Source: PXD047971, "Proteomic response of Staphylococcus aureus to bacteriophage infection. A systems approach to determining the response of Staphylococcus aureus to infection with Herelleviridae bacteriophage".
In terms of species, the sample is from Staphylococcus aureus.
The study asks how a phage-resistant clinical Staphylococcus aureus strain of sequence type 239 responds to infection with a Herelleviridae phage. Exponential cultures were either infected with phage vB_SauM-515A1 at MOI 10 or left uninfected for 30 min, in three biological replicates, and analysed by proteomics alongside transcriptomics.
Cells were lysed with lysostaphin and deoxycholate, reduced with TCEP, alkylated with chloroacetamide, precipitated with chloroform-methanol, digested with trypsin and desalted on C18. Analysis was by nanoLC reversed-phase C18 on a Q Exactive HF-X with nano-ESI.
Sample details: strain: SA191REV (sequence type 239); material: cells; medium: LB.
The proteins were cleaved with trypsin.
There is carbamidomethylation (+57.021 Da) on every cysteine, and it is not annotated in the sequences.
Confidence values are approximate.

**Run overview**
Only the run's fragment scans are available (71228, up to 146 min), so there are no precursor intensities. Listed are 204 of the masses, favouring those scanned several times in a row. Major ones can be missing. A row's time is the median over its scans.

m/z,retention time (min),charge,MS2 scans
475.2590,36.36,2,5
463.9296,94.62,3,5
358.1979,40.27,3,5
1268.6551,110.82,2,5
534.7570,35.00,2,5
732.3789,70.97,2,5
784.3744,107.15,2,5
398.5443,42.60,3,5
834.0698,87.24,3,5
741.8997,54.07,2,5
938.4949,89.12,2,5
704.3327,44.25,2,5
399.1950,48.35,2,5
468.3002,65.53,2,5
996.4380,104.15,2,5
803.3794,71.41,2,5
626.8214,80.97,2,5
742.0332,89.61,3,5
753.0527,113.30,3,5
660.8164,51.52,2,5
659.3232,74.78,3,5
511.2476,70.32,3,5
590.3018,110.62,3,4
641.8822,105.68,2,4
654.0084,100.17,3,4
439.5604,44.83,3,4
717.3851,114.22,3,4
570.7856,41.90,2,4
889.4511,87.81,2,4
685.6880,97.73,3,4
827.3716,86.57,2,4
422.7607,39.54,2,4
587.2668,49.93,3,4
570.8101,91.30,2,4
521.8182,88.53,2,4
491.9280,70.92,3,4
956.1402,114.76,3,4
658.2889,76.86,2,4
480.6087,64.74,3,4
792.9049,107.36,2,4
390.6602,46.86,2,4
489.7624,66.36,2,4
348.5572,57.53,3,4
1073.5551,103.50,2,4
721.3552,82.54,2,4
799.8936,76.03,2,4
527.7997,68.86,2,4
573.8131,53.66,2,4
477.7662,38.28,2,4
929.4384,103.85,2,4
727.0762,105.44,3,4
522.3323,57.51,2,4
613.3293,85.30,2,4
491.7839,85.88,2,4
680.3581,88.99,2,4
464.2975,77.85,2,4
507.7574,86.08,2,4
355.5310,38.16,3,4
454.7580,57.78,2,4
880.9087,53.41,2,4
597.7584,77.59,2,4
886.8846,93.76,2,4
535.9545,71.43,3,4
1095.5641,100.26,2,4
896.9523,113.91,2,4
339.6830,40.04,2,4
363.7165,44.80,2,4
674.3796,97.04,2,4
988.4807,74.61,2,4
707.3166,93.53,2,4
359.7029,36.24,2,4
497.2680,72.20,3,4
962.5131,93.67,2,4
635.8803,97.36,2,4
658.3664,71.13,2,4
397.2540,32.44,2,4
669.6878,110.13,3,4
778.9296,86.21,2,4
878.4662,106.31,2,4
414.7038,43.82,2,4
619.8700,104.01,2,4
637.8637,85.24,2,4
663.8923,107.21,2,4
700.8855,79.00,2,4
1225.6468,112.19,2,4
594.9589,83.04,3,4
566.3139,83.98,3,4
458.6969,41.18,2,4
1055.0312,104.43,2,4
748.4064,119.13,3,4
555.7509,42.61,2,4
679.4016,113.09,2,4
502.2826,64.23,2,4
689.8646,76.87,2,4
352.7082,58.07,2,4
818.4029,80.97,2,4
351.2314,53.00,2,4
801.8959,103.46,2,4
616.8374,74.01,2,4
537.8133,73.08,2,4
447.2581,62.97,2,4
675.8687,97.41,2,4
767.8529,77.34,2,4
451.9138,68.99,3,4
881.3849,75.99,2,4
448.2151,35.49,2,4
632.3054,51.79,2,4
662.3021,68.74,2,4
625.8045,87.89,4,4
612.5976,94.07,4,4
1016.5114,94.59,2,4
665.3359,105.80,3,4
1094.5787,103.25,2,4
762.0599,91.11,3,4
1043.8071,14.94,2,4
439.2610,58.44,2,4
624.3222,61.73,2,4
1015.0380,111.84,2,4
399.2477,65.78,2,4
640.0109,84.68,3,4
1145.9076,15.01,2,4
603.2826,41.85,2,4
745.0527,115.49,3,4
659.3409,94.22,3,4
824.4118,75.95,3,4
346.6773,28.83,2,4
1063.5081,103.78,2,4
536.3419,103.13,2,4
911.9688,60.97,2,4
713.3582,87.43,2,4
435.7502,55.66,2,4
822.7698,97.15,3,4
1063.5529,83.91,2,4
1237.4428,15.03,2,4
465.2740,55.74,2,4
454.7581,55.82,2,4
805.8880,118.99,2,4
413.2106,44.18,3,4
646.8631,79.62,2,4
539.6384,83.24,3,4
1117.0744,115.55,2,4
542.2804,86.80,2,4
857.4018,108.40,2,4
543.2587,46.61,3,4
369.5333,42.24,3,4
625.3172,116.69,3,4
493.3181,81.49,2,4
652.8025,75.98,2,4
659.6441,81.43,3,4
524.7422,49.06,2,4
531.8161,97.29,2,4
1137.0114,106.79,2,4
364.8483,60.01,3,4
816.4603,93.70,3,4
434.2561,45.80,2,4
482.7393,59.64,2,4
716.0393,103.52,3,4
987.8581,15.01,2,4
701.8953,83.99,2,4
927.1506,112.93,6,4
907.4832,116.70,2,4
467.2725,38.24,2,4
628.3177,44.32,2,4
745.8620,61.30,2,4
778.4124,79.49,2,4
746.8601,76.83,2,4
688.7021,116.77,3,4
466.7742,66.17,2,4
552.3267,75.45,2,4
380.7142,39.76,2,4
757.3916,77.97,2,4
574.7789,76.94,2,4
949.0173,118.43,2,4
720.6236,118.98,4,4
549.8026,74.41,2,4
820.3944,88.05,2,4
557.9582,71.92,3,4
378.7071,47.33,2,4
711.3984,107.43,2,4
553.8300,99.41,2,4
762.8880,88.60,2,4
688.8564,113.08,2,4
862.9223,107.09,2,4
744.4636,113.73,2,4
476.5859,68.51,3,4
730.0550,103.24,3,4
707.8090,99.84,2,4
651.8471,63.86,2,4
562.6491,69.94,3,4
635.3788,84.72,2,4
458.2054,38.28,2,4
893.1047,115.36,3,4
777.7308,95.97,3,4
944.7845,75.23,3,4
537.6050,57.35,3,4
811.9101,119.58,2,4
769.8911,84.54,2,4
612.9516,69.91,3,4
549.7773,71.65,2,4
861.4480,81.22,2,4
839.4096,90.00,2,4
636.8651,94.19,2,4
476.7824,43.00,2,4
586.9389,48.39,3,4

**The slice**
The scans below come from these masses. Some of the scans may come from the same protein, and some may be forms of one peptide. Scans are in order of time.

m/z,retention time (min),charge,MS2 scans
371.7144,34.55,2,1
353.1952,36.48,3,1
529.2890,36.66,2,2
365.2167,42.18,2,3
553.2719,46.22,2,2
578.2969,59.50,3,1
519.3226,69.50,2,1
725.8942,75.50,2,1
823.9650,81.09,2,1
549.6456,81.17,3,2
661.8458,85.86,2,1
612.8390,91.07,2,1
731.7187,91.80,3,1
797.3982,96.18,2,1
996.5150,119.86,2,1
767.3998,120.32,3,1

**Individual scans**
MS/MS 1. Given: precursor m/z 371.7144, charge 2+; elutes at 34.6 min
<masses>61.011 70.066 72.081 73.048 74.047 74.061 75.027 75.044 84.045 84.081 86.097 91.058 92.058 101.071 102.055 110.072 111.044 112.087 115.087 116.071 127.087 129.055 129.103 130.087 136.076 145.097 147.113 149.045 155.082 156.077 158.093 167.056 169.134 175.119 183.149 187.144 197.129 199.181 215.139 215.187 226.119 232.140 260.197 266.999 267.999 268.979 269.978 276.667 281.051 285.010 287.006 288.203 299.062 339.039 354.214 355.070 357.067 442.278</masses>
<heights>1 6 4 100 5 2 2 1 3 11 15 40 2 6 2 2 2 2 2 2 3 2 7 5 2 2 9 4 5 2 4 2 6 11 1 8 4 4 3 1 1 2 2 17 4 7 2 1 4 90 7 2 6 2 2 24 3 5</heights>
Best match: ATQPLGR, speculative
Source protein: Transcription-repair-coupling factor (mfd, Q99WA0), if the peptide is right
Marked peaks: immonium P 70.066, immonium T 74.061, immonium Q-NH3 84.045, immonium L/I 86.097, immonium Q 101.071, immonium R-NH3 112.087, a2 145.097, b2-H2O 155.082, y1-NH3 158.093, y1 175.119, y2 232.140, y4 442.278

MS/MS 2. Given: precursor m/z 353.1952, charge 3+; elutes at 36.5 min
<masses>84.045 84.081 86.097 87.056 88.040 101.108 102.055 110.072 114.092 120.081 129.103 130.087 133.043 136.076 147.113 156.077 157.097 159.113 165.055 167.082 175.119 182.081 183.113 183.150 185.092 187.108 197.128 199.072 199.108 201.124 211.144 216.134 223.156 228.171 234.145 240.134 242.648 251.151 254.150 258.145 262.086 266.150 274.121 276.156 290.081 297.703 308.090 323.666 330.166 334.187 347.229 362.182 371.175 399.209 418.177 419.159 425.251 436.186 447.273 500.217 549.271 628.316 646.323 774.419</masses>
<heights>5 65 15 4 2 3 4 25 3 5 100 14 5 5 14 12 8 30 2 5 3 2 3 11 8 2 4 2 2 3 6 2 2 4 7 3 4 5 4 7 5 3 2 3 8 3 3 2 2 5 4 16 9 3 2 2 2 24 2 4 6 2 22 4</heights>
Best match: PSVKPICEK, firm
Source protein: Large ribosomal subunit protein bL36 (rpmJ, P66298)
Marked peaks: immonium E-H2O 84.045, immonium K-NH3 84.081, immonium L/I 86.097, immonium K 101.108, immonium E 102.055, y1-H2O 129.103, y1-NH3 130.087, immonium C(cam) 133.043, y1 147.113, a2 157.097, b2-H2O 167.082, b2 185.092, y2-H2O 258.145, b3-H2O 266.150, y2 276.156, y5++ 323.666, internal-PIC 371.175, y3-H2O 418.177, y3-NH3 419.159, y3 436.186, internal-PICE 500.217, y4 549.271, y5-H2O 628.316, y5 646.323, y6 774.419

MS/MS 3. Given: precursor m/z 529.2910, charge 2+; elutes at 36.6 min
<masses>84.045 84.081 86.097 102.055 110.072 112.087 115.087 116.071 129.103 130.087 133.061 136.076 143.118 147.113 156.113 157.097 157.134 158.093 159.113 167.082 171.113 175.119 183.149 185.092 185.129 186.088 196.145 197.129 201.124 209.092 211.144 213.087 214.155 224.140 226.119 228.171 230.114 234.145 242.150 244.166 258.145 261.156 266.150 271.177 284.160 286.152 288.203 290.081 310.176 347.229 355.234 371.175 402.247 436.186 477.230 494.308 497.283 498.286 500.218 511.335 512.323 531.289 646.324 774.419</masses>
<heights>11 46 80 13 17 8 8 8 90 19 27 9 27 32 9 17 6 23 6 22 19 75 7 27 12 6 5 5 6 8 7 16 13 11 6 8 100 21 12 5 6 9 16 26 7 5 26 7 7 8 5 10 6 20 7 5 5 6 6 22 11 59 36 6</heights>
The same neutral mass as scan 2, in a different charge state and at about the same time. Shared peaks include that scan's b2, y1, y3, y5 and y6.
Best match: PSVKPICEK, firm
Source protein: Large ribosomal subunit protein bL36 (rpmJ, P66298)
Marked peaks: immonium E-H2O 84.045, immonium K-NH3 84.081, immonium L/I 86.097, immonium E 102.055, y1-H2O 129.103, y1-NH3 130.087, y1 147.113, a2 157.097, b2-H2O 167.082, b2 185.092, y2-H2O 258.145, b3-H2O 266.150, b3 284.160, internal-PIC 371.175, y3 436.186, internal-PICE 500.218, y5 646.324, y6 774.419

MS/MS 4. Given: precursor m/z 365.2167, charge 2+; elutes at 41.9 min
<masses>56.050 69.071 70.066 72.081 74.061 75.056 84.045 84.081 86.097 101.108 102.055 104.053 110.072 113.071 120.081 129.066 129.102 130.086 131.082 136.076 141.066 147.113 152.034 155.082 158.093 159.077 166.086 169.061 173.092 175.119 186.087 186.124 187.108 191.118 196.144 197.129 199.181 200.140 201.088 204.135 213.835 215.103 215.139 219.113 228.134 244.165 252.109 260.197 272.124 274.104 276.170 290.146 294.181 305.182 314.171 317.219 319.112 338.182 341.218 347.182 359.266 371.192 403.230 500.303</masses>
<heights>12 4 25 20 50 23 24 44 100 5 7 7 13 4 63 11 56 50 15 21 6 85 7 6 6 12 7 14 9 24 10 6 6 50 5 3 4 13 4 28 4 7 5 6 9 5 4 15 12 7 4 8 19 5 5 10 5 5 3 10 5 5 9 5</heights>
Best match: GAGNLLGK, good
Source protein: Transcription-repair-coupling factor (mfd, Q99WA0)
Marked peaks: immonium K-NH3 84.081, immonium L/I 86.097, immonium K 101.108, b2 129.066, y1-H2O 129.102, y1-NH3 130.086, y1 147.113, a3 158.093, b3 186.087, y2-H2O 186.124, y2-NH3 187.108, y2 204.135, y3 317.219, internal-NLL 341.218

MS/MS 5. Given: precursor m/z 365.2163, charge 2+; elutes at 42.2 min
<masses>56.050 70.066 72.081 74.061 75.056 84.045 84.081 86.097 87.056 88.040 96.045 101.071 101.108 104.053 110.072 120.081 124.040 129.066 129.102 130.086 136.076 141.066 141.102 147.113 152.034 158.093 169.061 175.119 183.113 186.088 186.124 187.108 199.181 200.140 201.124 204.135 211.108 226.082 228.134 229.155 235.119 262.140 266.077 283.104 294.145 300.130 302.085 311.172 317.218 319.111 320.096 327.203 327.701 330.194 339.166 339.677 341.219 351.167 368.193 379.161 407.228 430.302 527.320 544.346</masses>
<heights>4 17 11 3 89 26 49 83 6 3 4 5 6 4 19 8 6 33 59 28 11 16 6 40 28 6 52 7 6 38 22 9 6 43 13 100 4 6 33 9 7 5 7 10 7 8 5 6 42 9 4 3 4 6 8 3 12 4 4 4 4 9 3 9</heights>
Same precursor as scan 4 and at about the same time. Shared peaks include that scan's b2, b3, y1, y2 and y3.
Best match: GAGNLLGK, firm
Source protein: Transcription-repair-coupling factor (mfd, Q99WA0)
Marked peaks: immonium K-NH3 84.081, immonium L/I 86.097, immonium N 87.056, a2 101.071, immonium K 101.108, b2 129.066, y1-H2O 129.102, y1-NH3 130.086, y1 147.113, a3 158.093, b3 186.088, y2-H2O 186.124, y2-NH3 187.108, y2 204.135, b4-NH3 283.104, b4 300.130, y3 317.218, internal-NLL 341.219, y4 430.302, y5-NH3 527.320, y5 544.346

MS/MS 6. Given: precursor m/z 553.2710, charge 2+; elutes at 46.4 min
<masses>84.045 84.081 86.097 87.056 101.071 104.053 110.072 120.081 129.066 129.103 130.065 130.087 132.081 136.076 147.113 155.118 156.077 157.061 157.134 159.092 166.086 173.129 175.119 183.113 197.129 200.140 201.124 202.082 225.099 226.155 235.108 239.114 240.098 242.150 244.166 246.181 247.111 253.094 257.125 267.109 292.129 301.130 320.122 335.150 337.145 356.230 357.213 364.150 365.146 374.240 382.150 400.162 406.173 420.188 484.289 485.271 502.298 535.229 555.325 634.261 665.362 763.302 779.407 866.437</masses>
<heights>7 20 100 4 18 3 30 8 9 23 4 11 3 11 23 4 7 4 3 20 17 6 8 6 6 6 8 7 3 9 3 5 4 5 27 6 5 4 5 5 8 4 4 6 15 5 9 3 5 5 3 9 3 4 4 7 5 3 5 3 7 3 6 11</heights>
Best match: VM[Oxidation]VICENPK, good
Source protein: Large ribosomal subunit protein bL36 (rpmJ, P66298)
Marked peaks: immonium E-H2O 84.045, immonium K-NH3 84.081, immonium L/I 86.097, immonium N 87.056, immonium M 104.053, y1-H2O 129.103, y1-NH3 130.087, y1 147.113, b2-CH4SO 183.113, y2-H2O 226.155, y2 244.166, b2 247.111

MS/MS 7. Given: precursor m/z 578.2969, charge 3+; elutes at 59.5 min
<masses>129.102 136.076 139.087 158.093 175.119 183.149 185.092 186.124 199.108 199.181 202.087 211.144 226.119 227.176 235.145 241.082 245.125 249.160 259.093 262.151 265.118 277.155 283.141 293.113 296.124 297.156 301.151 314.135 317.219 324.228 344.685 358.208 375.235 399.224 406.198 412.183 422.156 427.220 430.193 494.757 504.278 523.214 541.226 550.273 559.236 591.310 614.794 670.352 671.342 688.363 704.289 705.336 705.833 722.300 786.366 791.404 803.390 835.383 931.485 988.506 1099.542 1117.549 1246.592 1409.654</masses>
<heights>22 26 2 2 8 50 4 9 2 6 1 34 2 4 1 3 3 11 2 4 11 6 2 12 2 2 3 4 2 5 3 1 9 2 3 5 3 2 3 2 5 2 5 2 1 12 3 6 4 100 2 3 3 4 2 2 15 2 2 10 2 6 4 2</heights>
Best match: PLIYEEGKDPSEISR, good
Marked peaks: immonium Y 136.076, y1-NH3 158.093, y1 175.119, a2 183.149, internal-PS 185.092, internal-GK 186.124, internal-LI-CO 199.181, b2 211.144, internal-LI 227.176, internal-EE-H2O 241.082, y2-NH3 245.125, internal-IY-CO 249.160, internal-EE 259.093, y2 262.151, internal-YE-CO 265.118, internal-IY 277.155, internal-YE 293.113, internal-PSE-H2O 296.124, internal-GKD 301.151, internal-PSE 314.135, b3 324.228, y6++ 344.685, y3-NH3 358.208, y3 375.235, internal-IYE 406.198, internal-YEE 422.156, internal-PSEI 427.220, internal-EGKD 430.193, y9++ 494.757, y4 504.278, y10-H2O++ 550.273, y5 591.310, y11-H2O++ 614.794, y6-H2O 670.352, y6-NH3 671.342, y6 688.363, y12++ 705.336, y12++ 13C 705.833, y7-NH3 786.366, y7 803.390, y8 931.485, y9 988.506, y10-H2O 1099.542, y10 1117.549, y11 1246.592, y12 1409.654

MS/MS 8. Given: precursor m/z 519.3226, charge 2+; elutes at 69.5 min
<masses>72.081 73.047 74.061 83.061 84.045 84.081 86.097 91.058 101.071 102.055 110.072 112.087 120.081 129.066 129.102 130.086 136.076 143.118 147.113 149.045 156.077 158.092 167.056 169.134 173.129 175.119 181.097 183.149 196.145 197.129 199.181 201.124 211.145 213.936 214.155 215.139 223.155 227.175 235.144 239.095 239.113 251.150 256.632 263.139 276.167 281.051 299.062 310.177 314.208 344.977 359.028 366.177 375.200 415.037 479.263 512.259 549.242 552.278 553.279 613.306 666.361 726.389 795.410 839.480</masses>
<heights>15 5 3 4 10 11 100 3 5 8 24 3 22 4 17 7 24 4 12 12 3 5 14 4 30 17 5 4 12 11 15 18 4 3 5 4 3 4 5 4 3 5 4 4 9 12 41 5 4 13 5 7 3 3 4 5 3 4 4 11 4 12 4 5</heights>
Best match: IIDIHLSVK, fair
Source protein: Transcription-repair-coupling factor (mfd, Q99WA0), if the peptide is right
Marked peaks: immonium V 72.081, immonium K-NH3 84.081, immonium L/I 86.097, immonium H 110.072, y1-H2O 129.102, y1-NH3 130.086, y1 147.113, a2 199.181, y4-NH3++ 215.139, b2 227.175, a3 314.208, internal-DIH 366.177, internal-IDIH 479.263

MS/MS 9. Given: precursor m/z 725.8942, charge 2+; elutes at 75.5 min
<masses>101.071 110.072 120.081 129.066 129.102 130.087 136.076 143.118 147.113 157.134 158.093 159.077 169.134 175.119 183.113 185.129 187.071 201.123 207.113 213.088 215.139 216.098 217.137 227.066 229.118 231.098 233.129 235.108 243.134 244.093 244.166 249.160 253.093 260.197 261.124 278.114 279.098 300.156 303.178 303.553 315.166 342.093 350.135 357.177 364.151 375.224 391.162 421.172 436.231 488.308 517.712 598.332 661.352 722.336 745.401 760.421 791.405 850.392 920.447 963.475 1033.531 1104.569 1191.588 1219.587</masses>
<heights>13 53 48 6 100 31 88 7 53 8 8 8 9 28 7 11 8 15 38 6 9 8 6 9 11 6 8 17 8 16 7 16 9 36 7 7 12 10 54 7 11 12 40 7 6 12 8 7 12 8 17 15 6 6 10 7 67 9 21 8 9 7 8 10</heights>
Best match: KTETFDQIIDIK, firm
Source protein: Transcription-repair-coupling factor (mfd, Q99WA0)
Marked peaks: immonium Q 101.071, immonium F 120.081, y1-H2O 129.102, y1-NH3 130.087, y1 147.113, y2 260.197, y3 375.224, y4 488.308, b6 722.336, b7 850.392, b8 963.475, b10 1191.588

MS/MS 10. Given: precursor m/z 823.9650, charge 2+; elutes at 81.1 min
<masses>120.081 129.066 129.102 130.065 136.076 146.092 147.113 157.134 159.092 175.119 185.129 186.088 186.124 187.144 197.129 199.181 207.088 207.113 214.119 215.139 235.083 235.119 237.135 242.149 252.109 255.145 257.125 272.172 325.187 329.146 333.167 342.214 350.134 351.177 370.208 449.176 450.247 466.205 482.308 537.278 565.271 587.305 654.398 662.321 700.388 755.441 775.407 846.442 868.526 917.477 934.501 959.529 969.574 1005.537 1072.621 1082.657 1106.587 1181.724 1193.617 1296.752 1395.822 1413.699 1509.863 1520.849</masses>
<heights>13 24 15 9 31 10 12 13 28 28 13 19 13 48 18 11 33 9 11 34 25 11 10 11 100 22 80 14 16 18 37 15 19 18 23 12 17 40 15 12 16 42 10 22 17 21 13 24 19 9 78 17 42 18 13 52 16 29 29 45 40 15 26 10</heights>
Best match: HNVDVLTLTATPIPR, firm
Source protein: Transcription-repair-coupling factor (mfd, Q99WA0)
Marked peaks: y1 175.119, b2-NH3 235.083, b2 252.109, y2-NH3 255.145, y2 272.172, internal-NVD 329.146, b3-H2O 333.167, b3 351.177, b4-NH3 449.176, b4 466.205, y4 482.308, a5 537.278, b5 565.271, y6 654.398, y7 755.441, y8 868.526, y9 969.574, y10 1082.657, y11 1181.724, y12 1296.752, y13 1395.822, y14 1509.863

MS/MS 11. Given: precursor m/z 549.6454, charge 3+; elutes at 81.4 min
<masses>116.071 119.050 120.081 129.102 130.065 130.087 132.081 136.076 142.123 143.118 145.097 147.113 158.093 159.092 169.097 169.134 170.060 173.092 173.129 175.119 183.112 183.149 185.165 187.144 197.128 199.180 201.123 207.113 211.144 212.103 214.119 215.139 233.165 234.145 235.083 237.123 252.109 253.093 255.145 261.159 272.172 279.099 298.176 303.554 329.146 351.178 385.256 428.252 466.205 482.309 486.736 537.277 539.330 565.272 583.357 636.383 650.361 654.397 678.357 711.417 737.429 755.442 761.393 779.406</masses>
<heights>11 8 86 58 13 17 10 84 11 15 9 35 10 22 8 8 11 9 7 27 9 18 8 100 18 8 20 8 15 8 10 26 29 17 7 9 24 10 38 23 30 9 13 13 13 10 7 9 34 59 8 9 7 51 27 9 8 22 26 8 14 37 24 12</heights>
Same neutral mass as scan 10, in a different charge state and at about the same time. Shared peaks include that scan's b3, b4, b5, y1, y2, y4, y6 and y7.
Best match: HNVDVLTLTATPIPR, firm
Source protein: Transcription-repair-coupling factor (mfd, Q99WA0)
Marked peaks: y1-NH3 158.093, y1 175.119, b2-NH3 235.083, b2 252.109, y2-NH3 255.145, y2 272.172, internal-NVD 329.146, b3 351.178, y3 385.256, b4 466.205, y4 482.309, a5 537.277, b5 565.272, y5 583.357, y6-H2O 636.383, a6 650.361, y6 654.397, b6 678.357, y7-H2O 737.429, y7 755.442, b7-H2O 761.393, b7 779.406

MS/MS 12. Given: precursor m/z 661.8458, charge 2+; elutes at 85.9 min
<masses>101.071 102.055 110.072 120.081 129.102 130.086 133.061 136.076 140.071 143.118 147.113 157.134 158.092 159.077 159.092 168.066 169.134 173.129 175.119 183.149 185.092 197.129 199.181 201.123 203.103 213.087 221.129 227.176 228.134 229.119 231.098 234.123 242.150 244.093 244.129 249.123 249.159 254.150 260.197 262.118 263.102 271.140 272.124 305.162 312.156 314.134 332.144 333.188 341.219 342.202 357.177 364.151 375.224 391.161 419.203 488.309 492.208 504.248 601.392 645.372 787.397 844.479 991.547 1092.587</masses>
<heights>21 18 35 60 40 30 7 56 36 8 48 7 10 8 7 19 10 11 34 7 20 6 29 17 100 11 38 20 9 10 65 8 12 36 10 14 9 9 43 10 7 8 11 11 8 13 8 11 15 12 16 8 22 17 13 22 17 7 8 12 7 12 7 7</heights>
Against scan 9, the neutral mass is about 128.10 Da lighter. Shared peaks include that scan's y1, y2, y3 and y4.
Best match: TETFDQIIDIK, firm
Source protein: Transcription-repair-coupling factor (mfd, Q99WA0)
Marked peaks: immonium Q 101.071, immonium E 102.055, immonium F 120.081, y1-H2O 129.102, y1-NH3 130.086, y1 147.113, a2 203.103, b2-H2O 213.087, b2 231.098, y2 260.197, b3-H2O 314.134, b3 332.144, internal-IID 342.202, internal-DQI 357.177, internal-TFD 364.151, y3 375.224, internal-FDQ 391.161, y4 488.309, internal-TFDQ 492.208, internal-FDQI 504.248, y5 601.392, y7 844.479, y8 991.547, y9 1092.587

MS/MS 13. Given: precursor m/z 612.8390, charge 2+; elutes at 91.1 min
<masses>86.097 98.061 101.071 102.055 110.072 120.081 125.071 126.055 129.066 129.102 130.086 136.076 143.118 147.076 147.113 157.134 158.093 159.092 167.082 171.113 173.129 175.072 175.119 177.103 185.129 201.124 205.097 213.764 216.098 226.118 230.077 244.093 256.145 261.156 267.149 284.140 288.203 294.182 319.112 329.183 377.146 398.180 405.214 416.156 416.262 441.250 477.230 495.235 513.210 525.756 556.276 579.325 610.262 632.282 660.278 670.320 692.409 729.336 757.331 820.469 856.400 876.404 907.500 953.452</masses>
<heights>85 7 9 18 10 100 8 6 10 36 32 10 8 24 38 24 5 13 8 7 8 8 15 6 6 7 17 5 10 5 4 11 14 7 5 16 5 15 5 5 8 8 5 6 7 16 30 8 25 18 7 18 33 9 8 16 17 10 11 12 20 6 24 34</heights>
Best match: FGLSQLYQLR, firm
Source protein: Transcription-repair-coupling factor (mfd, Q99WA0)
Marked peaks: immonium L/I 86.097, immonium Q 101.071, immonium F 120.081, immonium Y 136.076, y1-NH3 158.093, y1 175.119, a2 177.103, b2 205.097, y2 288.203, internal-LSQ 329.183, b4 405.214, y3 416.262, y4 579.325, y5 692.409, y6 820.469, y7 907.500
Probable second peptide in the scan: SSPPWNDFFK [z=2] - y1 147.113, b2 175.072, y2 294.182, y3 441.250, y4 556.276, y5 670.320, y6 856.400, y7 953.452

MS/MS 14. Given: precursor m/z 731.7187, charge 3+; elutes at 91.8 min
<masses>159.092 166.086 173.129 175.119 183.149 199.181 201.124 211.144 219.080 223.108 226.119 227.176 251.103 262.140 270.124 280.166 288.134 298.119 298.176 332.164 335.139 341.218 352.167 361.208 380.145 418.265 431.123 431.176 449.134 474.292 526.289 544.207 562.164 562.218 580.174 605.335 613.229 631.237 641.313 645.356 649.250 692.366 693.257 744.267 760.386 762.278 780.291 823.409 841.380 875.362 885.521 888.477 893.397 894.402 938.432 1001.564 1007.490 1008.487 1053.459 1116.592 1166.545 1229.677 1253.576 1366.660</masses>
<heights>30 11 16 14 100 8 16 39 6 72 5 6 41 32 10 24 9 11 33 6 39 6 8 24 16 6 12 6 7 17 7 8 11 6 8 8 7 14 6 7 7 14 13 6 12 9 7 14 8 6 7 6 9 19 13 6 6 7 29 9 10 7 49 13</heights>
Best match: KTETFDQIIDIKDELIDR isolated at M+1, good
Source protein: Transcription-repair-coupling factor (mfd, Q99WA0)
Marked peaks: y1 175.119, y5 645.356, y6 760.386, y7 888.477, y8 1001.564, y9 1116.592, y10 1229.677

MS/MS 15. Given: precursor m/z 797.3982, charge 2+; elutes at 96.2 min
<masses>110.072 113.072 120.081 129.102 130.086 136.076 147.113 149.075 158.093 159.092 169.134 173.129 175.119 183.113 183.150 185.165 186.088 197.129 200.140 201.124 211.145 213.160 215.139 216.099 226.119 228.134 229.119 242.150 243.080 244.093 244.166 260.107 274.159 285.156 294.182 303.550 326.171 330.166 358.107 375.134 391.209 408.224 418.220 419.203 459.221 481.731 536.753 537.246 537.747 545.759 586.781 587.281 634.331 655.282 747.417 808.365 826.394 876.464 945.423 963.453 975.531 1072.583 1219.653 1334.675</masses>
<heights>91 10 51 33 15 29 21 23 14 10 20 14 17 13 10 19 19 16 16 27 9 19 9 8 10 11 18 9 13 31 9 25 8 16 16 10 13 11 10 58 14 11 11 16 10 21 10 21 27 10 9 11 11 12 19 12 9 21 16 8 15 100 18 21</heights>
Best match: MQDFPVEIQLMSR, good
Source protein: Transcription-repair-coupling factor (mfd, Q99WA0)
Marked peaks: immonium F 120.081, y1-NH3 158.093, y1 175.119, b2-NH3 243.080, b2 260.107, internal-PVE 326.171, b3-NH3 358.107, b3 375.134, internal-DFPV 459.221, y5 634.331, y6 747.417, y7 876.464, y8 975.531, y9 1072.583, y10 1219.653, y11 1334.675

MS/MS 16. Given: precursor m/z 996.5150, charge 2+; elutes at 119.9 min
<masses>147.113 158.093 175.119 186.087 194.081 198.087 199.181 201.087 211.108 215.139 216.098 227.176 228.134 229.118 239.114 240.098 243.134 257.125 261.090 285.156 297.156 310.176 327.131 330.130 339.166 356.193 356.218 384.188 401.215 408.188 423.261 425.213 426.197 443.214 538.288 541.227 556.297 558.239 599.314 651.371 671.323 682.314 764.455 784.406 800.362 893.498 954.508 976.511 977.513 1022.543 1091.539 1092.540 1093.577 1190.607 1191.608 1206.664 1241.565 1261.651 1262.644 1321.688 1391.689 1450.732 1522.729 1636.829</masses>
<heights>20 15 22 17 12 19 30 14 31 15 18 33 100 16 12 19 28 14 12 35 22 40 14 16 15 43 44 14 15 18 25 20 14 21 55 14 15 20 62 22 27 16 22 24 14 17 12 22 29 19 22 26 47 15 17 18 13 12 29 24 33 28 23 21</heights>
Best match: VQQSVEDIAEELIDLYK, firm
Source protein: Transcription-repair-coupling factor (mfd, Q99WA0)
Marked peaks: y1 147.113, b2-NH3 211.108, b2 228.134, y2 310.176, internal-AEE 330.130, b3-NH3 339.166, b3 356.193, y3 423.261, b4-H2O 425.213, b4-NH3 426.197, internal-IAEE 443.214, y4 538.288, y5 651.371, y6 764.455, y7 893.498, y8 1022.543, y9 1093.577, y10 1206.664, y11 1321.688, y12 1450.732, y14 1636.829
Probable second peptide in the scan: ILELMEAVDTYIPTPER [z=2] - y1 175.119, b2 227.176, b3 356.218, y3 401.215, y5 599.314, y8 976.511, y9 1091.539, y10 1190.607

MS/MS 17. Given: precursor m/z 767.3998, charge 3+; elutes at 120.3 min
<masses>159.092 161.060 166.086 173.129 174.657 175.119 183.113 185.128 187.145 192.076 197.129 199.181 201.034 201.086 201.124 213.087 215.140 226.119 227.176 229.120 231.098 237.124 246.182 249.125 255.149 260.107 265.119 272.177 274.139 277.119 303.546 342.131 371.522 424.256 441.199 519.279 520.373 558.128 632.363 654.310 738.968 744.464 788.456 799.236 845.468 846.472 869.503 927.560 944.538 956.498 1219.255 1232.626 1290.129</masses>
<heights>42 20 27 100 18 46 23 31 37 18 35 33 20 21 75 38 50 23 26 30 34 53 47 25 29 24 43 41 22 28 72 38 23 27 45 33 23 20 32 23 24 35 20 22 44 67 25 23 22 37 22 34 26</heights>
Best match: unknown

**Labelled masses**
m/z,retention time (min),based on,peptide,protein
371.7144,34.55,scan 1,ATQPLGR (only a guess),"mfd, if the peptide is right"
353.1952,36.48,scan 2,PSVKPICEK,rpmJ
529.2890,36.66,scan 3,PSVKPICEK,rpmJ
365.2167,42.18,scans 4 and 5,GAGNLLGK,mfd
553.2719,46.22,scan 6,VM[Oxidation]VICENPK,rpmJ
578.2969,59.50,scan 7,PLIYEEGKDPSEISR,-
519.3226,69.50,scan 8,IIDIHLSVK (uncertain),"mfd, if the peptide is right"
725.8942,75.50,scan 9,KTETFDQIIDIK,mfd
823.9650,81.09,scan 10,HNVDVLTLTATPIPR,mfd
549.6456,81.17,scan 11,HNVDVLTLTATPIPR,mfd
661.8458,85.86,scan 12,TETFDQIIDIK,mfd
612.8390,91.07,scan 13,FGLSQLYQLR,mfd
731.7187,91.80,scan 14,KTETFDQIIDIKDELIDR isolated at M+1,mfd
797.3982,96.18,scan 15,MQDFPVEIQLMSR,mfd
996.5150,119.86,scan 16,VQQSVEDIAEELIDLYK,mfd
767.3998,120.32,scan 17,unassigned,-

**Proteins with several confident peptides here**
- Scans 2, 3 and 6: 2 peptides of Large ribosomal subunit protein bL36 (rpmJ, P66298). These scans cover residues 5-13 and 23-31 of its 37 residues.
- Scans 4, 5, 9, 10, 11, 12, 13, 14, 15 and 16: 8 peptides of Transcription-repair-coupling factor (mfd, Q99WA0). These scans cover residues 575-591, 691-703, 765-779, 909-918, 972-979 and 1047-1064 of its 1168 residues. Scans 1 and 8 may belong here too.